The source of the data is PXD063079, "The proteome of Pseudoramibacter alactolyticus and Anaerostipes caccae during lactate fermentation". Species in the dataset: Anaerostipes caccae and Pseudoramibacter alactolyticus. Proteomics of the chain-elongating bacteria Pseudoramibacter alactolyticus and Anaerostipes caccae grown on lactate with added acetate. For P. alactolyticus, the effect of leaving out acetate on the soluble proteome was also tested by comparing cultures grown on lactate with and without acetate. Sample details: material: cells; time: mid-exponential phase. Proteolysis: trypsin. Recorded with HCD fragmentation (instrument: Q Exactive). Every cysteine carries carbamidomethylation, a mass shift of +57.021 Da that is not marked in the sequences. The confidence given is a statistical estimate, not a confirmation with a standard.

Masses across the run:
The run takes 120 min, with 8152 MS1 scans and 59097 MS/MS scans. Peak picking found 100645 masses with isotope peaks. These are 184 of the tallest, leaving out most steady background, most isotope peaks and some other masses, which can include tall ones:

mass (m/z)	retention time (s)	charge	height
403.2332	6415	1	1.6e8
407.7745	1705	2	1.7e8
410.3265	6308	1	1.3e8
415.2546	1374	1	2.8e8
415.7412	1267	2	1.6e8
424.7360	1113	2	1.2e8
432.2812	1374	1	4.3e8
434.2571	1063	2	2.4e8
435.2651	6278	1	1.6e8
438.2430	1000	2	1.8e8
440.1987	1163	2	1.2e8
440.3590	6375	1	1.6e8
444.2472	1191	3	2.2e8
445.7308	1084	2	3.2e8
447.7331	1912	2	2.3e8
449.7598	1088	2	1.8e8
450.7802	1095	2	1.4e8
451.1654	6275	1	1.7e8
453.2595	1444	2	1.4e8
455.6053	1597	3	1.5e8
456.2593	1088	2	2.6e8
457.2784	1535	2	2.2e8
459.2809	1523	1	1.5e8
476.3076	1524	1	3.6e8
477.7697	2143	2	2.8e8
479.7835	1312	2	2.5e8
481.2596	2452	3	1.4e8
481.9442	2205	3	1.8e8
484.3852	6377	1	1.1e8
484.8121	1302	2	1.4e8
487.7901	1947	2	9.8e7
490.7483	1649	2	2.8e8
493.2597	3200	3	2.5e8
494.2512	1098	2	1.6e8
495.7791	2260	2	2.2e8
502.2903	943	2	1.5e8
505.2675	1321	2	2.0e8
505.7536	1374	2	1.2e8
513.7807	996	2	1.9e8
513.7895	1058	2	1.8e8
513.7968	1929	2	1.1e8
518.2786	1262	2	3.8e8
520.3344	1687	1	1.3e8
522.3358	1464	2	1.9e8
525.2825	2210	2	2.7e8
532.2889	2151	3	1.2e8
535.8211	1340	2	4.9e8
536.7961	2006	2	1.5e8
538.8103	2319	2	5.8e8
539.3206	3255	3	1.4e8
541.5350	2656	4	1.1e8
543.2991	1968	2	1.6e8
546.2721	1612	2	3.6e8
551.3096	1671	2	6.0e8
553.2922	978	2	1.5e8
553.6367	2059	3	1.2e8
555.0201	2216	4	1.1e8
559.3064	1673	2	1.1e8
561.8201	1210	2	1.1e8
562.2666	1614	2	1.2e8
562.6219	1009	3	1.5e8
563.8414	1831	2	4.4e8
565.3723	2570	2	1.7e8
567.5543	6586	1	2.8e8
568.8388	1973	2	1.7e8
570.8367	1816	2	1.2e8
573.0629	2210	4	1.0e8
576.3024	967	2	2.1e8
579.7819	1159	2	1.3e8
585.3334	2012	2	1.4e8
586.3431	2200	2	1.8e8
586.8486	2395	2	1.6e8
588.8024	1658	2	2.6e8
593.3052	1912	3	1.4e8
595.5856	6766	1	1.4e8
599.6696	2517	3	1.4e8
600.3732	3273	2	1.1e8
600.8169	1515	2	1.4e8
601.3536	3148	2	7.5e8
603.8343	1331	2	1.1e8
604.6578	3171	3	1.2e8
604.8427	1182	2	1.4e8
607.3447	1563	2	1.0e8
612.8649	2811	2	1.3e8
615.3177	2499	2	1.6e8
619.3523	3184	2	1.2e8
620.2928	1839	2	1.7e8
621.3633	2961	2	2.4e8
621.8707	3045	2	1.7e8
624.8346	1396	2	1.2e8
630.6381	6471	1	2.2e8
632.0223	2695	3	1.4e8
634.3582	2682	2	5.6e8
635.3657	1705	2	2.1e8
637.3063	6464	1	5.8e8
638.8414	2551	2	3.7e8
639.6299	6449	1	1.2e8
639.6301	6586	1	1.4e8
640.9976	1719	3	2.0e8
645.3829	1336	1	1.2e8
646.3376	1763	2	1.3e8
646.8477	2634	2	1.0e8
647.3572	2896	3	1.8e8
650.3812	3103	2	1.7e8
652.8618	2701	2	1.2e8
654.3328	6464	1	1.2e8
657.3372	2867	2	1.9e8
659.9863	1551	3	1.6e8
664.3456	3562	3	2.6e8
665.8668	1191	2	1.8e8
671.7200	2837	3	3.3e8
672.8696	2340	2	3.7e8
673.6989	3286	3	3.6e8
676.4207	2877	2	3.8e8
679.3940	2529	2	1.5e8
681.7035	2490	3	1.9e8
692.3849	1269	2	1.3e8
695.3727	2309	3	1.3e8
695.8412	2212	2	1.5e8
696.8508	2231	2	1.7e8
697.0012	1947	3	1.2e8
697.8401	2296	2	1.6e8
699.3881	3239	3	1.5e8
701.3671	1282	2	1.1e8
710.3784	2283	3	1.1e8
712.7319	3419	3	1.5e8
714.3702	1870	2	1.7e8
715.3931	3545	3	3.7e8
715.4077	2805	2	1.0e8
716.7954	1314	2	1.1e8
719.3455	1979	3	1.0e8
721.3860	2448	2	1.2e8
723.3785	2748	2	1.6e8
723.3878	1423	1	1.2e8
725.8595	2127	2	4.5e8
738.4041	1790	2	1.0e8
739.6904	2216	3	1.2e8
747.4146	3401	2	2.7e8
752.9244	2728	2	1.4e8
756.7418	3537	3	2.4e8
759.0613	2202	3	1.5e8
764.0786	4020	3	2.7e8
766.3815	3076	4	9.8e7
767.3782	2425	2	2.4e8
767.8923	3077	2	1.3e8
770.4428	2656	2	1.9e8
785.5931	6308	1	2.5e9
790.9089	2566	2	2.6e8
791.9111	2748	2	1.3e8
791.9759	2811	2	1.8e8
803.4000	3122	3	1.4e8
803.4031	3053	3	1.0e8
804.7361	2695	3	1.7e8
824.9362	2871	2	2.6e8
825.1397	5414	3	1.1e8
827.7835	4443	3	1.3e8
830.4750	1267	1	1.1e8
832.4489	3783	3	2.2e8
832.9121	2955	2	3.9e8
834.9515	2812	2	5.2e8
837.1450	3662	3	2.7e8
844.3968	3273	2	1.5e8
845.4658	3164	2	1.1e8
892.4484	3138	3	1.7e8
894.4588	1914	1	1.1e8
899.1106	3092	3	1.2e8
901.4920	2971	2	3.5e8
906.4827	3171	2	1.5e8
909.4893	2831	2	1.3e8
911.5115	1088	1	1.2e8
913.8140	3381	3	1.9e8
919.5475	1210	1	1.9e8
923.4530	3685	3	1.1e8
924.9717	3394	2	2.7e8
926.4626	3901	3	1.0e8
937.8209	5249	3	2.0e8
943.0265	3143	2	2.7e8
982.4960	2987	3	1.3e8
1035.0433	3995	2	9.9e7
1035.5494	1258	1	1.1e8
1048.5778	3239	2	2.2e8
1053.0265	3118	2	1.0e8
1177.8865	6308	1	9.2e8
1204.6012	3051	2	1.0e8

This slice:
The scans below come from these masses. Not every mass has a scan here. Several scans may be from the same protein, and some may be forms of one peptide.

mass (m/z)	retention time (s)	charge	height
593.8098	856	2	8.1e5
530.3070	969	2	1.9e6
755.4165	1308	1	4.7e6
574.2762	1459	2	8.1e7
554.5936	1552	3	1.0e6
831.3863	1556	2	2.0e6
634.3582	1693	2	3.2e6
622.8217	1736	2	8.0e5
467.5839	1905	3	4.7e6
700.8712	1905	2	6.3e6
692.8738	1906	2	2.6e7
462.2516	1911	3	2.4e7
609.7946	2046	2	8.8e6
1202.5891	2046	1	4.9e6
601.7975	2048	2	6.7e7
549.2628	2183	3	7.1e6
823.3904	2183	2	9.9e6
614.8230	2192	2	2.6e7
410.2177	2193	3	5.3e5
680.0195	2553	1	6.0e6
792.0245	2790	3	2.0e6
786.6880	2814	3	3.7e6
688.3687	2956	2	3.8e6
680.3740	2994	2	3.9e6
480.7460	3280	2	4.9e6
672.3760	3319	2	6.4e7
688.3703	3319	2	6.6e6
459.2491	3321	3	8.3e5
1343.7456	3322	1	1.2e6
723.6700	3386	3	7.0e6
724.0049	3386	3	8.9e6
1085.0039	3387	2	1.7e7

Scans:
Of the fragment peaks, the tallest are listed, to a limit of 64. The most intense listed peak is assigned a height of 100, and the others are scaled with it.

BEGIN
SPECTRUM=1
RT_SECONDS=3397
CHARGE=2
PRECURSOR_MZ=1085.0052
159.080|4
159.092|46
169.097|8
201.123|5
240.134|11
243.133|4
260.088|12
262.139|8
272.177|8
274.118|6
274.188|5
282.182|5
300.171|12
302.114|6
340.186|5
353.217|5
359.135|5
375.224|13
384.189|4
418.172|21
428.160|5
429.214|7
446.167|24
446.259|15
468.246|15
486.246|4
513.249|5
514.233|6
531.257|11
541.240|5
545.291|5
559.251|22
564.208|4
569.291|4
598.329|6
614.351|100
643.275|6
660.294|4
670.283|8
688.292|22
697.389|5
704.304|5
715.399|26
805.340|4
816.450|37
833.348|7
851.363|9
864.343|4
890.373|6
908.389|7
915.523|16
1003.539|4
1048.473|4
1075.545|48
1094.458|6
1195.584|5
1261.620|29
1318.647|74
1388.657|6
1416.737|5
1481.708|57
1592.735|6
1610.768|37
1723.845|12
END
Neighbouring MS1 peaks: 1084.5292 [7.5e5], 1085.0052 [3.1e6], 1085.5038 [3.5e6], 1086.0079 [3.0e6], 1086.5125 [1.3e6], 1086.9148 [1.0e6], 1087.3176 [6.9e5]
Candidate: SGDWLEYGWCVTTPAALDK
Estimated confidence: 99%
Other contenders: none in contention
Annotation:
- 159.092: W immonium
- 169.097: internal PA
- 201.123: internal VT
- 240.134: internal PAA
- 243.133: internal LE
- 260.088: b3
- 262.139: y2
- 272.177: internal WL-CO
- 274.118: internal DW-CO
- 300.171: internal WL
- 302.114: internal DW
- 353.217: internal PAAL
- 359.135: internal GDW
- 375.224: y3
- 418.172: a4
- 428.160: b4-H2O
- 429.214: internal WLE
- 446.167: b4
- 446.259: y4
- 468.246: internal PAALD
- 531.257: a5
- 541.240: b5-H2O
- 559.251: b5
- 614.351: y6
- 670.283: b6-H2O
- 688.292: b6
- 697.389: y7-H2O
- 715.399: y7
- 816.450: y8
- 833.348: b7-H2O
- 851.363: b7
- 890.373: b8-H2O
- 915.523: y9
- 1075.545: y10
- 1094.458: b9
- 1261.620: y11
- 1318.647: y12
- 1481.708: y13
- 1592.735: y14-H2O
- 1723.845: y15

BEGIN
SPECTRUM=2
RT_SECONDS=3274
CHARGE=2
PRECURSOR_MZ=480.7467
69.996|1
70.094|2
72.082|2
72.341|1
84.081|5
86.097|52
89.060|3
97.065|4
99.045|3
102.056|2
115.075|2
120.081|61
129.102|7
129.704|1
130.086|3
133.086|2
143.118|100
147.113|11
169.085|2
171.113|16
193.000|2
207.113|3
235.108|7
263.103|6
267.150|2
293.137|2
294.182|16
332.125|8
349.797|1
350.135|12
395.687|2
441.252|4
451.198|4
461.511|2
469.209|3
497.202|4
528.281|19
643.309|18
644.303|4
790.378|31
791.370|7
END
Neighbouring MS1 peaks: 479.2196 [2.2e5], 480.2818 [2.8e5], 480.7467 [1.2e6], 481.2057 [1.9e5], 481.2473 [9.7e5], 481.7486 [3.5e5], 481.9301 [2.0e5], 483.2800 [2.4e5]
Candidate: GLFDSFFK
Estimated confidence: 99%
Other contenders: none in contention
Annotation:
- 84.081: K-NH3 immonium
- 86.097: L/I immonium
- 120.081: F immonium
- 129.102: y1-H2O
- 130.086: y1-NH3
- 143.118: a2
- 147.113: y1
- 171.113: b2
- 207.113: internal SF-CO
- 235.108: internal SF
- 263.103: internal FD
- 294.182: y2
- 332.125: internal FDS-H2O
- 350.135: internal FDS
- 441.252: y3
- 497.202: internal FDSF
- 528.281: y4
- 643.309: y5
- 790.378: y6

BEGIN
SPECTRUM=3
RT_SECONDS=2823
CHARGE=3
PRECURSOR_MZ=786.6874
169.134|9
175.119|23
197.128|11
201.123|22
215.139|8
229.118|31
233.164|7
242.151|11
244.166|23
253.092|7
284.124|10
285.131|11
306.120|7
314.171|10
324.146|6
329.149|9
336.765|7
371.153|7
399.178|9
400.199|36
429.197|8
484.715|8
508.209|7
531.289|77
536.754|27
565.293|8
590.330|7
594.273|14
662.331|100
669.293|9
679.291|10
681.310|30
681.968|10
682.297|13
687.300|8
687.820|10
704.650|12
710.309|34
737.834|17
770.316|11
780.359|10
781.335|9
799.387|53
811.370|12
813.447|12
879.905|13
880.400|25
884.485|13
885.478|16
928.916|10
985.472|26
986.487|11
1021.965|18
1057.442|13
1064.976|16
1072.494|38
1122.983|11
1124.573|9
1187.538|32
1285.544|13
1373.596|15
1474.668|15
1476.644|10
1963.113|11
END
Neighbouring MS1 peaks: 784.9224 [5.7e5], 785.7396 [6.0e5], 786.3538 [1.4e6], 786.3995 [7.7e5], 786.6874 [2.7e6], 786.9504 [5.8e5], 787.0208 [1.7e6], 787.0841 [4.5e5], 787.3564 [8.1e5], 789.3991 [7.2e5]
Candidate: IDSPADHFTWN[+0.9840]SWHMGGLER selected as M+1
Estimated confidence: 90%
Other contenders: none in contention
Annotation:
- 175.119: y1
- 201.123: a2
- 229.118: b2
- 253.092: internal DH
- 284.124: internal PAD
- 324.146: internal WH
- 400.199: y7(2+)
- 484.715: y8-NH3(2+)
- 531.289: y5
- 536.754: y9(2+)
- 594.273: y10(2+)
- 662.331: y6
- 681.310: y17(3+)
- 687.300: y11(2+)
- 737.834: y12(2+)
- 780.359: prec-H2O(3+)
- 799.387: y7
- 811.370: y13(2+)
- 879.905: y14(2+)
- 880.400: y14(2+) 13C
- 985.472: y8
- 1064.976: y18(2+)
- 1072.494: y9
- 1187.538: y10
- 1285.544: b11
- 1373.596: y11
- 1474.668: y12

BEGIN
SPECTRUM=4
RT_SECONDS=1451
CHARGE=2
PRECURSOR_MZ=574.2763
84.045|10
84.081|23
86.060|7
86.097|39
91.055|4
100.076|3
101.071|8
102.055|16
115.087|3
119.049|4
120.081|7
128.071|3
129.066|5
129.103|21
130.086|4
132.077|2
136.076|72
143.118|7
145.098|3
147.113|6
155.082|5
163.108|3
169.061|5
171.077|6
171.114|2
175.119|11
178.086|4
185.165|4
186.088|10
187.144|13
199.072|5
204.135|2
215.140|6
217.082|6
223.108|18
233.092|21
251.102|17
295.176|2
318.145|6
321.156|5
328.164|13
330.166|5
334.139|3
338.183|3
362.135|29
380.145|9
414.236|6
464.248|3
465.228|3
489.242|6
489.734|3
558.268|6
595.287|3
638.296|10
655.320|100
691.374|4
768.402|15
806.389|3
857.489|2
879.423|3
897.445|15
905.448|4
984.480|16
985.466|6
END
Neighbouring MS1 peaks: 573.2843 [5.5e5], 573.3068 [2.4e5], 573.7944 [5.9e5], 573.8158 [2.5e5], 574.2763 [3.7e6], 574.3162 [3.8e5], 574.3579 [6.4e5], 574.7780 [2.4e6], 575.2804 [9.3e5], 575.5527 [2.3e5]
Candidate: YSELPGYYR
Estimated confidence: 99%
Other contenders: none in contention
Annotation:
- 84.045: E-H2O immonium
- 86.097: L/I immonium
- 102.055: E immonium
- 136.076: Y immonium
- 155.082: internal PG
- 175.119: y1
- 199.072: internal SE-H2O
- 217.082: internal SE
- 223.108: a2
- 233.092: b2-H2O
- 251.102: b2
- 318.145: internal PGY
- 321.156: y2-NH3
- 328.164: y5(2+)
- 330.166: internal SEL
- 338.183: y2
- 362.135: b3-H2O
- 380.145: b3
- 558.268: y4
- 638.296: y5-NH3
- 655.320: y5
- 768.402: y6
- 897.445: y7
- 984.480: y8

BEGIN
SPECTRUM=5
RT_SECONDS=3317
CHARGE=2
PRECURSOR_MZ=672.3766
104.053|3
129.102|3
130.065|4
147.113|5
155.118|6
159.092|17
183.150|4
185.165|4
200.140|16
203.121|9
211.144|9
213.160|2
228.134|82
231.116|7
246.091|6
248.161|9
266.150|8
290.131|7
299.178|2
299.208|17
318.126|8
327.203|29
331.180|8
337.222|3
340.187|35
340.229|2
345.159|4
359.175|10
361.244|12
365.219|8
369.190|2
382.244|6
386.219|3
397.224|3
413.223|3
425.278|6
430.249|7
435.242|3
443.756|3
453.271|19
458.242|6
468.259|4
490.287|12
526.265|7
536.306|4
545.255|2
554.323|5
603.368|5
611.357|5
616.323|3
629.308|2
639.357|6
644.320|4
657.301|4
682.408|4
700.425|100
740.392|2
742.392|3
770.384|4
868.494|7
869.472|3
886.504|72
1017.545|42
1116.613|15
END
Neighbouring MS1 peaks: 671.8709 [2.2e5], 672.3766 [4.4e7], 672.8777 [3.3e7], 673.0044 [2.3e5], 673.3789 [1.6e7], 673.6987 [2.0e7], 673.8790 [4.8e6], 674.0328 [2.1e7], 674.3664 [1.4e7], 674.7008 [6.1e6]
Candidate: GGIVMWPLEITK
Estimated confidence: 99%
Other contenders: none in contention
Annotation:
- 104.053: M immonium
- 129.102: y1-H2O
- 147.113: y1
- 159.092: W immonium
- 183.150: internal PL-CO
- 185.165: internal IV-CO
- 200.140: a3
- 203.121: internal VM-CO
- 211.144: internal PL
- 213.160: internal IV
- 228.134: b3
- 231.116: internal VM
- 248.161: y2
- 290.131: internal MW-CO
- 299.208: a4
- 318.126: internal MW
- 327.203: b4
- 340.187: internal PLE
- 361.244: y3
- 397.224: internal WPL
- 430.249: a5
- 435.242: y7-NH3(2+)
- 443.756: y7(2+)
- 453.271: internal PLEI
- 458.242: b5
- 490.287: y4
- 526.265: internal WPLE
- 554.323: internal PLEIT
- 603.368: y5
- 644.320: b6
- 682.408: y6-H2O
- 700.425: y6
- 868.494: y7-H2O
- 869.472: y7-NH3
- 886.504: y7
- 1017.545: y8
- 1116.613: y9

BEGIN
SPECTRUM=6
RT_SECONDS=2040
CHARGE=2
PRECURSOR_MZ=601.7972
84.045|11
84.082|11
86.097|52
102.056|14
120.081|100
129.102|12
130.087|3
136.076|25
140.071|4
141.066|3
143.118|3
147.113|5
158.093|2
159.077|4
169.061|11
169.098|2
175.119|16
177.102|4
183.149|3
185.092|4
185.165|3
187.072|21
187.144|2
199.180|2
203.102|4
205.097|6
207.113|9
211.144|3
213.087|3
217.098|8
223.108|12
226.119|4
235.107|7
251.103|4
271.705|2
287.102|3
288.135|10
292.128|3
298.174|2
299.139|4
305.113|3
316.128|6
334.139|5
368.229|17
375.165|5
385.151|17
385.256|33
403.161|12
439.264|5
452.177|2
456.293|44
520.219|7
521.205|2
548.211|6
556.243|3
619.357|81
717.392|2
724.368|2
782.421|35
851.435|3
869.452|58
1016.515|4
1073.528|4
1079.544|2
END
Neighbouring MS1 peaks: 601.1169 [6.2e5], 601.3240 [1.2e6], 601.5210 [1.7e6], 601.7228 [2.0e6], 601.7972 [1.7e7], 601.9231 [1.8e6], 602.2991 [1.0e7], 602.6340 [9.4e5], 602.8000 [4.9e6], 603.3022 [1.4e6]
Candidate: EGFSYYAPIR
Estimated confidence: 99%
Other contenders: none in contention
Annotation:
- 84.045: E-H2O immonium
- 86.097: L/I immonium
- 102.056: a1
- 120.081: F immonium
- 136.076: Y immonium
- 158.093: y1-NH3
- 159.077: a2
- 169.061: b2-H2O
- 169.098: internal AP
- 175.119: y1
- 177.102: internal GF-CO
- 183.149: internal PI-CO
- 187.072: b2
- 205.097: internal GF
- 207.113: internal FS-CO
- 211.144: internal PI
- 217.098: internal FS-H2O
- 223.108: internal SY-CO
- 235.107: internal FS
- 251.103: internal SY
- 292.128: internal GFS
- 316.128: b3-H2O
- 334.139: b3
- 368.229: y3-NH3
- 385.256: y3
- 403.161: b4-H2O
- 439.264: y4-NH3
- 456.293: y4
- 619.357: y5
- 782.421: y6
- 851.435: y7-H2O
- 869.452: y7
- 1016.515: y8

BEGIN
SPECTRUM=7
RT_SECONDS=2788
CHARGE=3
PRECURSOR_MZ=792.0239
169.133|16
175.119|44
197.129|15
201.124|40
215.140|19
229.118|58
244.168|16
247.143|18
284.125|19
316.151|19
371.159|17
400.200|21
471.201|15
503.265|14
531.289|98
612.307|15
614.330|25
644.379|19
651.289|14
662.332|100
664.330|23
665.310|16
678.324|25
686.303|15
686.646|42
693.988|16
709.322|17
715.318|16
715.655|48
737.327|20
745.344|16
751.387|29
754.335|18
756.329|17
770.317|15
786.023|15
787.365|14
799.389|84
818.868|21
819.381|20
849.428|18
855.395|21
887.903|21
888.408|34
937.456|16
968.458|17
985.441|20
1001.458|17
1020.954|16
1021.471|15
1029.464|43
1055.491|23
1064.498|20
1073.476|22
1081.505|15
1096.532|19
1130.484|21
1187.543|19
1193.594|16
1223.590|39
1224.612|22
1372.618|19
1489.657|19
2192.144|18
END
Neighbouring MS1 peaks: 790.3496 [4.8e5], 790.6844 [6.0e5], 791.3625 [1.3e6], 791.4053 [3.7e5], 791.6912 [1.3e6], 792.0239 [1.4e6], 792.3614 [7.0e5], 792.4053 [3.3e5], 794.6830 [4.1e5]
Candidate: IDSPADHFTWNSW[+15.9949]HMGGLER selected as M+2
Estimated confidence: 90%
Other contenders: none in contention
Annotation:
- 175.119: y1
- 201.124: a2
- 229.118: b2
- 284.125: internal PAD
- 316.151: b3
- 371.159: internal DSPA
- 400.200: y7(2+)
- 471.201: internal ADHF
- 531.289: y5
- 662.332: y6
- 686.303: b12(2+)
- 715.318: y18(3+)
- 715.655: y18(3+) 13C
- 745.344: y12(2+)
- 799.389: y7
- 818.868: y13(2+)
- 1001.458: y8
- 1489.657: y12

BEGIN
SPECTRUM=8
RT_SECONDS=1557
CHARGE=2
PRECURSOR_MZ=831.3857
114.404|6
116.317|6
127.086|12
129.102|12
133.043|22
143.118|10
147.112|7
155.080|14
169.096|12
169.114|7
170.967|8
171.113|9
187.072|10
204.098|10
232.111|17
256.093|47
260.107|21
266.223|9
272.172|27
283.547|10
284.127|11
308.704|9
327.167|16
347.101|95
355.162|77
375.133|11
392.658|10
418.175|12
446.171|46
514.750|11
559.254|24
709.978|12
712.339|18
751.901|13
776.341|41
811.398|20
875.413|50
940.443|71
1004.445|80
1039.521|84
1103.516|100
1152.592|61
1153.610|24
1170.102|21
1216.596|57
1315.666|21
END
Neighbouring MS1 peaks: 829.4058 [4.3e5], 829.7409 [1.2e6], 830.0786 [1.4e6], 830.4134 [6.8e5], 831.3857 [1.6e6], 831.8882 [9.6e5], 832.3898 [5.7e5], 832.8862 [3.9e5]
Candidate: ADCVIVEVNENM[+15.9949]PR
Estimated confidence: 99%
Other contenders: none in contention
Annotation:
- 133.043: C(cam) immonium
- 187.072: b2
- 232.111: internal CV-CO
- 260.107: internal CV
- 272.172: y2
- 347.101: b3
- 375.133: internal DCV
- 418.175: a4
- 446.171: b4
- 559.254: b5
- 712.339: y6-CH4SO
- 776.341: y6
- 875.413: y7
- 940.443: y8-CH4SO
- 1004.445: y8
- 1039.521: y9-CH4SO
- 1103.516: y9
- 1216.596: y10
- 1315.666: y11

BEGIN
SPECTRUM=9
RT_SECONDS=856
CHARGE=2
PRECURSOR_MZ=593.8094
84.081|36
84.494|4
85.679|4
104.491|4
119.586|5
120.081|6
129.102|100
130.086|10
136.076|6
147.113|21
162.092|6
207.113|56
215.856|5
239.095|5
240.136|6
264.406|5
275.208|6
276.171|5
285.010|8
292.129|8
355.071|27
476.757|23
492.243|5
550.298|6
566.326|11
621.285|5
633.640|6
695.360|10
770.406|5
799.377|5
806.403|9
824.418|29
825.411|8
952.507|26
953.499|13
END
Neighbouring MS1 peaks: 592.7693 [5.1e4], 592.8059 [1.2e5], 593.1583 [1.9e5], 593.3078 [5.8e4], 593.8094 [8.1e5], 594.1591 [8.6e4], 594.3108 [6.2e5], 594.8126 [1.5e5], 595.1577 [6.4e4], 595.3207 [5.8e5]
Candidate: SFKEEYQKK
Estimated confidence: 99%
Other contenders: none in contention
Annotation:
- 84.081: K-NH3 immonium
- 120.081: F immonium
- 129.102: y1-H2O
- 130.086: y1-NH3
- 136.076: Y immonium
- 147.113: y1
- 207.113: a2
- 275.208: y2
- 276.171: internal FK
- 292.129: internal YQ
- 476.757: y7(2+)
- 492.243: b4
- 550.298: y8(2+)
- 566.326: y4
- 621.285: b5
- 695.360: y5
- 806.403: y6-H2O
- 824.418: y6
- 952.507: y7

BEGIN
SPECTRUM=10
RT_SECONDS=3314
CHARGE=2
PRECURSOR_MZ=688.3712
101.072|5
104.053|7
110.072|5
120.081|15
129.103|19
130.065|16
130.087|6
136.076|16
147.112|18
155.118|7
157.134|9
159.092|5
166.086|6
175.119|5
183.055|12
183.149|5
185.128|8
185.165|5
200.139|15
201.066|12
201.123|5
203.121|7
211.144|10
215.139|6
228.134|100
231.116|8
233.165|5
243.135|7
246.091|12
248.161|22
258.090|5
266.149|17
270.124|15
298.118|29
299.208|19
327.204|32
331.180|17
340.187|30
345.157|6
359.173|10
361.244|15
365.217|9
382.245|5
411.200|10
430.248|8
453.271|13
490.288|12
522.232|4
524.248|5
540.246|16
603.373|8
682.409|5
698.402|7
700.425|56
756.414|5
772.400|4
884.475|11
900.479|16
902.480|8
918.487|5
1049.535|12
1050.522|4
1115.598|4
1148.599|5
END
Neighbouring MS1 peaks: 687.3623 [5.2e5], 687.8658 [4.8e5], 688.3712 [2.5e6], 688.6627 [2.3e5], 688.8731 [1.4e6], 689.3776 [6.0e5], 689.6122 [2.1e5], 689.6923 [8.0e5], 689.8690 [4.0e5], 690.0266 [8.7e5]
Against scan 5, the neutral mass is about 31.99 Da heavier. Shared peaks include that scan's b3, b4, y1, y2, y3, y4, y5 and y6. Moved by the same mass: that scan's y7 to 918.487, y8 to 1049.535, y9 to 1148.599.
Candidate: GGIVMW[+31.9898]PLEITK
Estimated confidence: 85%
Other contenders: none in contention
Annotation:
- 104.053: M immonium
- 129.103: y1-H2O
- 130.087: y1-NH3
- 147.112: y1
- 159.092: W immonium
- 183.149: internal PL-CO
- 200.139: a3
- 203.121: internal VM-CO
- 211.144: internal PL
- 215.139: internal IT
- 228.134: b3
- 231.116: internal VM
- 243.135: internal LE
- 248.161: y2
- 299.208: a4
- 327.204: b4
- 340.187: internal PLE
- 361.244: y3
- 453.271: internal PLEI
- 490.288: y4
- 603.373: y5
- 682.409: y6-H2O
- 700.425: y6
- 900.479: y7-H2O
- 918.487: y7
- 1049.535: y8
- 1148.599: y9

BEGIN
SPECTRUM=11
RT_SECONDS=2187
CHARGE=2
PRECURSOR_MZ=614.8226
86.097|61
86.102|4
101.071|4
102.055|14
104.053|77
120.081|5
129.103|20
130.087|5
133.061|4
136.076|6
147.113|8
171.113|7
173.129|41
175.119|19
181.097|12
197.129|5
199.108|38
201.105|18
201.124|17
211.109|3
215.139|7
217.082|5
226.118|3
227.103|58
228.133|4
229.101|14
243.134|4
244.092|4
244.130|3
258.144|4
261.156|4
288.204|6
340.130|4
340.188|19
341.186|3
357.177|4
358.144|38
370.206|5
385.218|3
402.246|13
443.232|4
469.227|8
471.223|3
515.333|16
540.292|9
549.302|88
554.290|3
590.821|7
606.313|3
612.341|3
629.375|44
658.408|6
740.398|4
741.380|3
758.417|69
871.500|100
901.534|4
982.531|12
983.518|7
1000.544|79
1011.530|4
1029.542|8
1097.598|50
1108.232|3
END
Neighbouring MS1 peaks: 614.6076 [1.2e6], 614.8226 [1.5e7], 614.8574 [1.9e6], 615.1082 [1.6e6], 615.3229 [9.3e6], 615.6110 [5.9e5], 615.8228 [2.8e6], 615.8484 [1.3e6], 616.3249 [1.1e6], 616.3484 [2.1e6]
Candidate: MPELENINIR
Estimated confidence: 99%
Other contenders: none in contention
Annotation:
- 86.097: L/I immonium
- 102.055: E immonium
- 104.053: M immonium
- 175.119: y1
- 199.108: internal PE-CO
- 201.105: a2
- 215.139: internal EL-CO
- 227.103: internal PE
- 228.133: internal NI
- 229.101: b2
- 243.134: internal EL
- 244.092: internal EN
- 288.204: y2
- 340.130: b3-H2O
- 340.188: internal PEL
- 357.177: internal LEN
- 358.144: b3
- 385.218: y3-NH3
- 402.246: y3
- 443.232: a4
- 469.227: internal PELE
- 471.223: b4
- 515.333: y4
- 540.292: y9-H2O(2+)
- 549.302: y9(2+)
- 606.313: prec-NH3(2+)
- 629.375: y5
- 758.417: y6
- 871.500: y7
- 982.531: y8-H2O
- 983.518: y8-NH3
- 1000.544: y8
- 1097.598: y9

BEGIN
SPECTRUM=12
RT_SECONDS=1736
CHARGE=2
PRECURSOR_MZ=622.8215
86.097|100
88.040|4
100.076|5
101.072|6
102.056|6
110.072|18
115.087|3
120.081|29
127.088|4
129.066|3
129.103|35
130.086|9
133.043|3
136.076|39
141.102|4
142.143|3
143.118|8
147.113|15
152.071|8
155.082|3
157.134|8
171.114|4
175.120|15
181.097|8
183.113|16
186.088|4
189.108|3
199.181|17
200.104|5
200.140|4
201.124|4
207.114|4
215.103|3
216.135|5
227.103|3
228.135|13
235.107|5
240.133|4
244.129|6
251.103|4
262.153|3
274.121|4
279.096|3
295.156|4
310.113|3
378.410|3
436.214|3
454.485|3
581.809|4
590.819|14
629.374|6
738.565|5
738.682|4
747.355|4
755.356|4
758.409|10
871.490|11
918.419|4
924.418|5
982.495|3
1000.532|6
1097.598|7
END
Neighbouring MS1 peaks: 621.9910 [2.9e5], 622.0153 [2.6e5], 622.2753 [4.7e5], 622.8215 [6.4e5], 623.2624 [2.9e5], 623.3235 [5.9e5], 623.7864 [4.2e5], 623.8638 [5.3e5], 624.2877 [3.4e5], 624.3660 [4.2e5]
Compared with scan 11, this peptide measures about 16.00 Da heavier. The peaks in common include that scan's y1, y5, y6, y7, y8 and y9.
Candidate: M[+15.9949]PELENINIR
Estimated confidence: 99%
Other contenders: none in contention
Annotation:
- 86.097: L/I immonium
- 102.056: E immonium
- 175.120: y1
- 181.097: b2-CH4SO
- 590.819: prec-CH4SO(2+)
- 629.374: y5
- 758.409: y6
- 871.490: y7
- 1000.532: y8
- 1097.598: y9

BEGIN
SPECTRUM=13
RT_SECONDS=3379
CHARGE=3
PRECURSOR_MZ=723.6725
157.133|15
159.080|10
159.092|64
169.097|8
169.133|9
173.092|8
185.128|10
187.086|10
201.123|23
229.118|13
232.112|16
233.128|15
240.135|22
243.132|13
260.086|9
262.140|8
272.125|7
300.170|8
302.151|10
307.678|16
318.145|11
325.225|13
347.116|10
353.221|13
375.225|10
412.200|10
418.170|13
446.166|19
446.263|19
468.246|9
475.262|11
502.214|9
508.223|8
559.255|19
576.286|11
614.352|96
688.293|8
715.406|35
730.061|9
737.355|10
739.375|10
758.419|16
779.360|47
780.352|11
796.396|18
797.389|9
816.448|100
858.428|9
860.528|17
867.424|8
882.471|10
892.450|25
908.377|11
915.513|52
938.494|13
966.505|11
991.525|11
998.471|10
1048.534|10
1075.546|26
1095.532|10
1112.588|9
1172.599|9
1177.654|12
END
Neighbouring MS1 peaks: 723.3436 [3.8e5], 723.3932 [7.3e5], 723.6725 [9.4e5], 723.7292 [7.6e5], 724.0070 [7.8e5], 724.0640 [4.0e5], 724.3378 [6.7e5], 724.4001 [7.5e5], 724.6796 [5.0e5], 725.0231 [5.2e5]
Same neutral mass as scan 1, at another charge and at about the same time. The peaks in common include scan 1's y2, y3, y4, y6, y7, y8, y9 and y10.
Candidate: SGDWLEYGWCVTTPAALDK
Estimated confidence: 99%
Other contenders: none in contention
Annotation:
- 157.133: internal AL-CO
- 159.092: W immonium
- 169.097: internal PA
- 185.128: internal AL
- 201.123: internal VT
- 229.118: internal LD
- 240.135: internal PAA
- 243.132: internal LE
- 260.086: b3
- 262.140: y2
- 300.170: internal WL
- 307.678: y6(2+)
- 347.116: internal WC
- 353.221: internal PAAL
- 375.225: y3
- 418.170: a4
- 446.166: b4
- 446.263: y4
- 468.246: internal PAALD
- 559.255: b5
- 614.352: y6
- 688.293: b6
- 715.406: y7
- 816.448: y8
- 908.377: b8
- 915.513: y9
- 1075.546: y10
Probable second peptide in the scan: KISFVATLPYGVIGDTDIMK, 3+, precursor 723.40. Ions: y7 779.360, b8 860.528, y8 892.450, y10 1048.534

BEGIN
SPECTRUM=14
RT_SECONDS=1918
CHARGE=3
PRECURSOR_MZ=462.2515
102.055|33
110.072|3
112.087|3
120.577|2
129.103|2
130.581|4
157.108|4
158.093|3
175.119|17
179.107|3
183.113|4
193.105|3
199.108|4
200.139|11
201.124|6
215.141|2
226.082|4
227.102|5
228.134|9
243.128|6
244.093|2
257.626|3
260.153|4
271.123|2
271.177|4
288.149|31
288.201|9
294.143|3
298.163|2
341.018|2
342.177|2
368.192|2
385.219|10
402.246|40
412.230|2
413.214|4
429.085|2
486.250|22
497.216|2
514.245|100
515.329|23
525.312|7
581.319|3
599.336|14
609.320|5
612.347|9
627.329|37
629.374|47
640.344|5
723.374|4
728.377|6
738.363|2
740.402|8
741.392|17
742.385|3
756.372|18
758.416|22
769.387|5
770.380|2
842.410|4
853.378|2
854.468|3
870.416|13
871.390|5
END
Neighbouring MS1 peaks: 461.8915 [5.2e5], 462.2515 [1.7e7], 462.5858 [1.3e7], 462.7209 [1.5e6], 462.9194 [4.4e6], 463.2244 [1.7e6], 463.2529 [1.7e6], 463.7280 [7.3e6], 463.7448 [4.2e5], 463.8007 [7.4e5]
Against scan 11, the neutral mass is about 156.10 Da heavier. Shared peaks include scan 11's y1, y2, y3, y4, y5 and y6. Shifted by that mass: scan 11's b3 to 514.245 (b4 here), b4 to 627.329 (b5 here).
Candidate: RMPELENINIR
Estimated confidence: 99%
Other contenders: none in contention
Annotation:
- 102.055: E immonium
- 112.087: R-NH3 immonium
- 157.108: y1-H2O
- 158.093: y1-NH3
- 175.119: y1
- 193.105: b3(2+)
- 199.108: internal PE-CO
- 200.139: internal NI-CO
- 226.082: internal EN-H2O
- 227.102: internal PE
- 228.134: internal NI
- 244.093: internal EN
- 257.626: b4(2+)
- 260.153: a2
- 271.123: b2-NH3
- 271.177: y2-NH3
- 288.149: b2
- 288.201: y2
- 342.177: internal NIN
- 385.219: y3-NH3
- 402.246: y3
- 486.250: a4
- 497.216: b4-NH3
- 514.245: b4
- 515.329: y4
- 599.336: a5
- 609.320: b5-H2O
- 612.347: y5-NH3
- 627.329: b5
- 629.374: y5
- 728.377: a6
- 738.363: b6-H2O
- 740.402: y6-H2O
- 741.392: y6-NH3
- 756.372: b6
- 758.416: y6
- 854.468: y7-NH3
- 870.416: b7

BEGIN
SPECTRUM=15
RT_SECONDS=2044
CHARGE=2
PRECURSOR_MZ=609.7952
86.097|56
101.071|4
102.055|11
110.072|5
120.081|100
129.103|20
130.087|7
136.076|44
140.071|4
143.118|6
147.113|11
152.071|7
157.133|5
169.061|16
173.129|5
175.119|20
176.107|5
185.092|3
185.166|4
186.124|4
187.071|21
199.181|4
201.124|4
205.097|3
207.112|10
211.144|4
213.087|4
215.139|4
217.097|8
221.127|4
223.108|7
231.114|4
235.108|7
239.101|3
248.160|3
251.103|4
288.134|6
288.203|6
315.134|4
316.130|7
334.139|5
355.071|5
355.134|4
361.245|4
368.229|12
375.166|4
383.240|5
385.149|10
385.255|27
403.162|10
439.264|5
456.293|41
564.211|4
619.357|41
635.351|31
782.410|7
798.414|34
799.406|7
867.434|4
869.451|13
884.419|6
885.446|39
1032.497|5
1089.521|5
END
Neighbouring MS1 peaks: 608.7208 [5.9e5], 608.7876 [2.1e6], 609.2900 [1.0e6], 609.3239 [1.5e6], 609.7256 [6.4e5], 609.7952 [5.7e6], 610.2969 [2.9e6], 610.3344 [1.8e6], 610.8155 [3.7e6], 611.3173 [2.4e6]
Candidate: unidentified

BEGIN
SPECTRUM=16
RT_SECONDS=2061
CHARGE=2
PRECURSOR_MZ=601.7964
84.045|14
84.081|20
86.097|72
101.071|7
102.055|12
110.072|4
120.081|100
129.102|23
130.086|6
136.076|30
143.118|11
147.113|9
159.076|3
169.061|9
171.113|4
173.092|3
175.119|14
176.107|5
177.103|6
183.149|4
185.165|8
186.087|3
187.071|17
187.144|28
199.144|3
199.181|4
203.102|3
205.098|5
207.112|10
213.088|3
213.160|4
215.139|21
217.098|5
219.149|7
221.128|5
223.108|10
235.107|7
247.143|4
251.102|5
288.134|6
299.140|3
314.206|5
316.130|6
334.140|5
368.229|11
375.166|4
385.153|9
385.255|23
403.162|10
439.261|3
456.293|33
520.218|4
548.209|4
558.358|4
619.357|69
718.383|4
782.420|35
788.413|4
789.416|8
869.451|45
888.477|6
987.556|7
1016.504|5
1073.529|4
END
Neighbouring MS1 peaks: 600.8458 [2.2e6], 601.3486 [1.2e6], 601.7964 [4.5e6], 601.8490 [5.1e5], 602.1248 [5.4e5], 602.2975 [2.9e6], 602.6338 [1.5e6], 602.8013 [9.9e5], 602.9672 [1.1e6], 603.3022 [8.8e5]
Same precursor as scan 6 and at about the same time. Recurring here: that scan's b2, b3, y1, y3, y4, y5, y6 and y7.
Candidate: EGFSYYAPIR
Estimated confidence: 99%
Other contenders: none in contention
Annotation:
- 84.045: E-H2O immonium
- 86.097: L/I immonium
- 102.055: a1
- 120.081: F immonium
- 136.076: Y immonium
- 159.076: a2
- 169.061: b2-H2O
- 175.119: y1
- 177.103: internal GF-CO
- 187.071: b2
- 205.098: internal GF
- 207.112: internal FS-CO
- 217.098: internal FS-H2O
- 223.108: internal SY-CO
- 235.107: internal FS
- 251.102: internal SY
- 316.130: b3-H2O
- 334.140: b3
- 368.229: y3-NH3
- 385.255: y3
- 403.162: b4-H2O
- 456.293: y4
- 619.357: y5
- 782.420: y6
- 869.451: y7

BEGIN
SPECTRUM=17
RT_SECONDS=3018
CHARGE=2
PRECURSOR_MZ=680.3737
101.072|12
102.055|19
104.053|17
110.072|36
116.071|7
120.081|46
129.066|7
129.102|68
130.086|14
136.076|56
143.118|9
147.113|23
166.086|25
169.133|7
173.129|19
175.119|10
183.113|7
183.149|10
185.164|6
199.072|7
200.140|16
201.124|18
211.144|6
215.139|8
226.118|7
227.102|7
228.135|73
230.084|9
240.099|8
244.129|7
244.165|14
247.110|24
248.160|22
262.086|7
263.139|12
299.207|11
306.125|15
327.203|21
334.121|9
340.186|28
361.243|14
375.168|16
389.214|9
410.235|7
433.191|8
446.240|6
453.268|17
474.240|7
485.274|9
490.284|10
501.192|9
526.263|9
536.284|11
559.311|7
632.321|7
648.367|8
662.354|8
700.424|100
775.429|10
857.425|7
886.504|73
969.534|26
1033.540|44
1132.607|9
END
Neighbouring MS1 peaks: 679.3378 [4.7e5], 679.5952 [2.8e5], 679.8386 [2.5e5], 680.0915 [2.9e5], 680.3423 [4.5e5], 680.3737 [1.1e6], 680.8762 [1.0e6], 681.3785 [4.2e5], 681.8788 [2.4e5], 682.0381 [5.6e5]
Against scan 5, this peptide measures about 15.99 Da heavier. The peaks in common include that scan's b3, b4, y1, y2, y3, y4, y6 and y7. Shifted by that mass: that scan's b5 to 474.240, y8 to 1033.540, y9 to 1132.607.
Candidate: GGIVM[+15.9949]WPLEITK
Estimated confidence: 99%
Other contenders: none in contention
Annotation:
- 102.055: E immonium
- 104.053: M immonium
- 129.102: y1-H2O
- 130.086: y1-NH3
- 147.113: y1
- 200.140: a3
- 228.135: b3
- 248.160: y2
- 299.207: a4
- 327.203: b4
- 340.186: internal PLE
- 361.243: y3
- 433.191: internal VM[+15.9949]W
- 446.240: a5
- 453.268: internal PLEI
- 474.240: b5
- 490.284: y4
- 526.263: internal WPLE
- 700.424: y6
- 886.504: y7
- 1033.540: y8
- 1132.607: y9

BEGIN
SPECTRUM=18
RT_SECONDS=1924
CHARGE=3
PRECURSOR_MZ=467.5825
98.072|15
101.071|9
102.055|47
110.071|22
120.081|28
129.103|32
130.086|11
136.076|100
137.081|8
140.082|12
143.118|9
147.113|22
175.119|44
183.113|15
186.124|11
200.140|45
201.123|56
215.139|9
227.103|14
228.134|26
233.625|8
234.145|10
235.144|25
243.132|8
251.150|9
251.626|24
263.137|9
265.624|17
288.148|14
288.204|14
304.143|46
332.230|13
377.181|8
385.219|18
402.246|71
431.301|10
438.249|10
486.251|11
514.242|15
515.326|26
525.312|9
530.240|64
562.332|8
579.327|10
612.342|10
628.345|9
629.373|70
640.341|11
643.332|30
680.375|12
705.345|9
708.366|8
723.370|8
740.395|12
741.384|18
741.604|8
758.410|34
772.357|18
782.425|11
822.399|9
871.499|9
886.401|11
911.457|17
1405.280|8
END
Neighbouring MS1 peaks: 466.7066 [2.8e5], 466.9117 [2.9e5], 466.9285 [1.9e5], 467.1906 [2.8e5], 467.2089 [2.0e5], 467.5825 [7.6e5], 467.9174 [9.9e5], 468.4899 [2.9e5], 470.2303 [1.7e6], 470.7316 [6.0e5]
Relative to scan 14, the neutral mass is about 15.99 Da heavier. The peaks in common include that scan's y1, y2, y3, y4, y5 and y6. Shifted by that mass, divided by the ion's charge: scan 14's b2 to 304.143, b4 to 530.240, b4(2+) to 265.624, b5 to 643.332, b6 to 772.357.
Candidate: RM[+15.9949]PELENINIR
Estimated confidence: 99%
Other contenders: none in contention
Annotation:
- 102.055: E immonium
- 175.119: y1
- 265.624: b4(2+)
- 288.204: y2
- 304.143: b2
- 385.219: y3-NH3
- 402.246: y3
- 515.326: y4
- 530.240: b4
- 579.327: b5-CH4SO
- 612.342: y5-NH3
- 629.373: y5
- 643.332: b5
- 708.366: b6-CH4SO
- 740.395: y6-H2O
- 741.384: y6-NH3
- 758.410: y6
- 772.357: b6
- 871.499: y7
- 886.401: b7

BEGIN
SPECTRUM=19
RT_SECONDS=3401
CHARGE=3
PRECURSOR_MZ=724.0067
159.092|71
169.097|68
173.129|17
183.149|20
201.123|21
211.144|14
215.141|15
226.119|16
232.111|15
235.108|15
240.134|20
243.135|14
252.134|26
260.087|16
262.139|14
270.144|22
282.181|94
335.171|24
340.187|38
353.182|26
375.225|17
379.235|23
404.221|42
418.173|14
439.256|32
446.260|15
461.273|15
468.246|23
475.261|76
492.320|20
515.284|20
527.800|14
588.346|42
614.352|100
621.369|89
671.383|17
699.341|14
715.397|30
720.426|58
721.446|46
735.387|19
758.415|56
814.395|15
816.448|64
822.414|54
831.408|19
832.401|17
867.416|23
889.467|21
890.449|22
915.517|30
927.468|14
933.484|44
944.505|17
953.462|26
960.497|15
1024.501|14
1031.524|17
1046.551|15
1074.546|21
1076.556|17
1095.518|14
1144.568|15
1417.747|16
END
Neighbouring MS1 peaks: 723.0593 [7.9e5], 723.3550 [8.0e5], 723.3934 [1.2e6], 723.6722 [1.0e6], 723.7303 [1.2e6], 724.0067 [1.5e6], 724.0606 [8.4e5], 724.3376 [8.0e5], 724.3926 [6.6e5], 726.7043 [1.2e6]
Candidate: SGDWLEYGWCVTTPAALDK selected as M+1
Estimated confidence: 90%
Other contenders: none in contention
Annotation:
- 159.092: W immonium
- 260.087: b3
- 262.139: y2
- 375.225: y3
- 446.260: y4
- 614.352: y6
- 715.397: y7
- 816.448: y8
- 915.517: y9

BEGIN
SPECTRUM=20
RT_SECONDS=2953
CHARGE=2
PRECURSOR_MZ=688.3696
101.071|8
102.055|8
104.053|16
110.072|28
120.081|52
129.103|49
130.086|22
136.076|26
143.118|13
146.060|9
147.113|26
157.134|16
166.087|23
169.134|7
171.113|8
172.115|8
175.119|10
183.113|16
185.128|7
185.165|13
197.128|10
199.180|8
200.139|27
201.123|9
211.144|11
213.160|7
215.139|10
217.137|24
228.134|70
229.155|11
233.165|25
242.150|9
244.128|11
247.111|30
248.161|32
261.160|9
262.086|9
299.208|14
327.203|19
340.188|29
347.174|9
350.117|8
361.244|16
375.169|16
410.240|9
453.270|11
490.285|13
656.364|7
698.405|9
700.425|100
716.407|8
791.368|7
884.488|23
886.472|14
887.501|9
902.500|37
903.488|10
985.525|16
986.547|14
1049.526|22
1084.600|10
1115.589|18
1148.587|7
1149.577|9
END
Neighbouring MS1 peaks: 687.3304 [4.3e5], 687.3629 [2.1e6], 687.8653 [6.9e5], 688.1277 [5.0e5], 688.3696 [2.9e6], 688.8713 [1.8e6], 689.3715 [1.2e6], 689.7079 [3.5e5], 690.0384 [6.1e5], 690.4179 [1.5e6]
Relative to scan 17, the neutral mass is about 15.99 Da heavier. Shared peaks include that scan's b3, b4, y1, y2, y3, y4 and y6. Moved by the same mass: that scan's y7 to 902.500, y8 to 1049.526, y9 to 1148.587.
Candidate: GGIVM[+15.9949]W[+15.9949]PLEITK
Estimated confidence: 75%
Other contenders: none in contention
Annotation:
- 102.055: E immonium
- 104.053: M immonium
- 129.103: y1-H2O
- 130.086: y1-NH3
- 147.113: y1
- 200.139: a3
- 228.134: b3
- 248.161: y2
- 299.208: a4
- 327.203: b4
- 340.188: internal PLE
- 361.244: y3
- 410.240: b5-CH4SO
- 453.270: internal PLEI
- 490.285: y4
- 656.364: prec-CH4SO(2+)
- 700.425: y6
- 884.488: y7-H2O
- 902.500: y7
- 1049.526: y8
- 1084.600: y9-CH4SO
- 1148.587: y9

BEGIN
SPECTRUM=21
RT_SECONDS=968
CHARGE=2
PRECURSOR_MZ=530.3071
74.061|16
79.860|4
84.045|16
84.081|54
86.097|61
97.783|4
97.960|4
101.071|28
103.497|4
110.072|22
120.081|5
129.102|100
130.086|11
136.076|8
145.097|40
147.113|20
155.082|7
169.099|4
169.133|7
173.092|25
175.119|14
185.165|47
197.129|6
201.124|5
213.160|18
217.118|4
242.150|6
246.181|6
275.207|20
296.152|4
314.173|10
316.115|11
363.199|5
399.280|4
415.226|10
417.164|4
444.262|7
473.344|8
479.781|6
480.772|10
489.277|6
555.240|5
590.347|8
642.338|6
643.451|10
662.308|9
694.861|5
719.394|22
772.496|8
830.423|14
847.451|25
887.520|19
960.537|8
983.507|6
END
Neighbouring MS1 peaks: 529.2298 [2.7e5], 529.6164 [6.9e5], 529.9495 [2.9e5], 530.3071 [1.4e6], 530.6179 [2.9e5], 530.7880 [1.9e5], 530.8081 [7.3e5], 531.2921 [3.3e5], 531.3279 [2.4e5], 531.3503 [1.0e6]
Candidate: TADEAVKVVK
Estimated confidence: 95%
Other contenders: none in contention
Annotation:
- 74.061: a1
- 84.045: E-H2O immonium
- 84.081: K-NH3 immonium
- 129.102: y1-H2O
- 130.086: y1-NH3
- 145.097: a2
- 147.113: y1
- 155.082: b2-H2O
- 173.092: b2
- 246.181: y2
- 316.115: internal ADE
- 417.164: b4
- 444.262: y8(2+)
- 473.344: y4
- 479.781: y9(2+)
- 643.451: y6
- 772.496: y7
- 887.520: y8
Probable second peptide in the scan: VLQESLDKK, 2+, precursor 530.31. Ions: b2 213.160, y2 275.207, y5 590.347, y6 719.394, y7 847.451, y8 960.537

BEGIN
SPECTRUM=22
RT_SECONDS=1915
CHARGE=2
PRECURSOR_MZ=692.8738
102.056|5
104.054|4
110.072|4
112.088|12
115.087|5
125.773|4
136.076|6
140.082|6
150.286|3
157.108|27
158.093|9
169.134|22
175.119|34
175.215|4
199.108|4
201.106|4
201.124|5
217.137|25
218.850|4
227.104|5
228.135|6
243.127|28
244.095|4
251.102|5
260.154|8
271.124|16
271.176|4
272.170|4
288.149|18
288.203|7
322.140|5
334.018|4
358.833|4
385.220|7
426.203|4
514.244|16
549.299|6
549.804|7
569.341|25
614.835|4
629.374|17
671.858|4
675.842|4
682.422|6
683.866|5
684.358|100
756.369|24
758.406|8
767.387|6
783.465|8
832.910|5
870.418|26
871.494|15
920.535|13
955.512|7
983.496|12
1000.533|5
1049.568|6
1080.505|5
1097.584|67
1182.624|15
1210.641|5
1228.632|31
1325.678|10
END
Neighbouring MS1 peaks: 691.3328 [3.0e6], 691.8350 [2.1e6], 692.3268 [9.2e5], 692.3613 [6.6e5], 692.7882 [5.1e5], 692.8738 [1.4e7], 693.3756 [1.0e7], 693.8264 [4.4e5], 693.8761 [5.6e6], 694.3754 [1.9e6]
Same neutral mass as scan 14, at another charge and at about the same time. Recurring here: scan 14's b2, b4, b6, b7, y1, y2, y5 and y6.
Candidate: RMPELENINIR
Estimated confidence: 99%
Other contenders: none in contention
Annotation:
- 102.056: E immonium
- 104.054: M immonium
- 112.088: R-NH3 immonium
- 157.108: y1-H2O
- 158.093: y1-NH3
- 175.119: y1
- 199.108: internal PE-CO
- 227.104: internal PE
- 228.135: internal NI
- 260.154: a2
- 271.124: b2-NH3
- 271.176: y2-NH3
- 288.149: b2
- 288.203: y2
- 385.220: y3-NH3
- 514.244: b4
- 549.299: y9(2+)
- 549.804: y9(2+) 13C
- 629.374: y5
- 683.866: prec-H2O(2+)
- 684.358: prec-NH3(2+)
- 756.369: b6
- 758.406: y6
- 870.418: b7
- 871.494: y7
- 983.496: b8
- 1000.533: y8
- 1080.505: b9-NH3
- 1097.584: y9
- 1182.624: a10
- 1210.641: b10
- 1228.632: y10

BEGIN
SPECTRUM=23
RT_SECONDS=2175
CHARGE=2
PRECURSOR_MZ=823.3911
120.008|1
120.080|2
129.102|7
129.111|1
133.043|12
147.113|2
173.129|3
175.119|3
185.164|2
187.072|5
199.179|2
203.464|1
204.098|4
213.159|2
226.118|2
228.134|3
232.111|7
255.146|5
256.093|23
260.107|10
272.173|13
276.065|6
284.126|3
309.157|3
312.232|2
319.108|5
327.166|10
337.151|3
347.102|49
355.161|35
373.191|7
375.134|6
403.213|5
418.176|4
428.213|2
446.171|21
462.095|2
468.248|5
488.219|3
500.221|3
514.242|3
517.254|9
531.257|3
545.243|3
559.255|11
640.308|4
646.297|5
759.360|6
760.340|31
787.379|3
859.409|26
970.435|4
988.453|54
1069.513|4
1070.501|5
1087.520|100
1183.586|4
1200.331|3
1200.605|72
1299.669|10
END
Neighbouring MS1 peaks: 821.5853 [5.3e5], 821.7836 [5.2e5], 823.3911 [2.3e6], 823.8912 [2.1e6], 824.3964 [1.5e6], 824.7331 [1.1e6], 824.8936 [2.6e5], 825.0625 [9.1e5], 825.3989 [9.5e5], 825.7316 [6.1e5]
Against scan 8, this peptide measures about 15.99 Da lighter. Shared peaks include scan 8's b2, b3, b4, b5 and y2. Shifted by that mass: that scan's y6 to 760.340, y7 to 859.409, y8 to 988.453, y9 to 1087.520, y10 to 1200.605.
Candidate: ADCVIVEVNENMPR
Estimated confidence: 99%
Other contenders: none in contention
Annotation:
- 133.043: C(cam) immonium
- 175.119: y1
- 185.164: internal VI-CO
- 187.072: b2
- 213.159: internal VI
- 232.111: internal CV-CO
- 255.146: y2-NH3
- 260.107: internal CV
- 272.173: y2
- 276.065: internal DC
- 319.108: a3
- 347.102: b3
- 373.191: internal CVI
- 375.134: internal DCV
- 403.213: y3
- 418.176: a4
- 446.171: b4
- 488.219: internal DCVI
- 517.254: y4
- 531.257: a5
- 559.255: b5
- 640.308: b6-H2O
- 646.297: y5
- 760.340: y6
- 859.409: y7
- 970.435: y8-H2O
- 988.453: y8
- 1069.513: y9-H2O
- 1070.501: y9-NH3
- 1087.520: y9
- 1183.586: y10-NH3
- 1200.605: y10
- 1299.669: y11

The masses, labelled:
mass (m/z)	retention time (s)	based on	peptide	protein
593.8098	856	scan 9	SFKEEYQKK	ANACAC_01149
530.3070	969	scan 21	TADEAVKVVK	ANACAC_01149
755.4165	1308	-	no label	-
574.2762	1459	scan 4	YSELPGYYR	ANACAC_01149
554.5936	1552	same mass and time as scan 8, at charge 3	ADCVIVEVNENM[+15.9949]PR	ANACAC_01149
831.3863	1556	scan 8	ADCVIVEVNENM[+15.9949]PR	ANACAC_01149
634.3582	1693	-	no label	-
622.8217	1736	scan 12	M[+15.9949]PELENINIR	ANACAC_01149
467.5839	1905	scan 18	RM[+15.9949]PELENINIR	ANACAC_01149
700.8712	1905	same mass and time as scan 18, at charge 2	RM[+15.9949]PELENINIR	ANACAC_01149
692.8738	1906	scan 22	RMPELENINIR	ANACAC_01149
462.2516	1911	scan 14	RMPELENINIR	ANACAC_01149
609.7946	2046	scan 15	no label	-
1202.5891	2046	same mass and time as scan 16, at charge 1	EGFSYYAPIR	ANACAC_01149
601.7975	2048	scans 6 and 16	EGFSYYAPIR	ANACAC_01149
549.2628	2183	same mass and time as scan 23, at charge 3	ADCVIVEVNENMPR	ANACAC_01149
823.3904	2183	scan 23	ADCVIVEVNENMPR	ANACAC_01149
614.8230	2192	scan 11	MPELENINIR	ANACAC_01149
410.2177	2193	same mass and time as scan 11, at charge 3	MPELENINIR	ANACAC_01149
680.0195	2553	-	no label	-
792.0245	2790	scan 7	IDSPADHFTWNSW[+15.9949]HMGGLER selected as M+2	ANACAC_01149
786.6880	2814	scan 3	IDSPADHFTWN[+0.9840]SWHMGGLER selected as M+1	ANACAC_01149
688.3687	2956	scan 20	GGIVM[+15.9949]W[+15.9949]PLEITK (uncertain)	ANACAC_01149, if the peptide is right
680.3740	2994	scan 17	GGIVM[+15.9949]WPLEITK	ANACAC_01149
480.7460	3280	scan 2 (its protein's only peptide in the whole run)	GLFDSFFK	minE (rests on one peptide)
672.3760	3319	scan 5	GGIVMWPLEITK	ANACAC_01149
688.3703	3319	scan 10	GGIVMW[+31.9898]PLEITK	ANACAC_01149
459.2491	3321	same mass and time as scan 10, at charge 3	GGIVMW[+31.9898]PLEITK	ANACAC_01149
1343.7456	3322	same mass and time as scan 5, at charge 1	GGIVMWPLEITK	ANACAC_01149
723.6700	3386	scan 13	SGDWLEYGWCVTTPAALDK	ANACAC_01149
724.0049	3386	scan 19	SGDWLEYGWCVTTPAALDK selected as M+1	ANACAC_01149
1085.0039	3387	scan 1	SGDWLEYGWCVTTPAALDK	ANACAC_01149

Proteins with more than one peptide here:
- Scans 1, 3, 4, 5, 6, 7, 8, 9, 10, 11, 12, 13, 14, 16, 17, 18, 19, 21, 22 and 23: 10 peptides of Butyryl-CoA:acetate CoA-transferase (ANACAC_01149, B0MC58, Anaerostipes caccae). These scans cover residues 2-10, 13-41, 46-88, 93-111 and 149-162 of its 446 residues. Scan 20 may belong here too.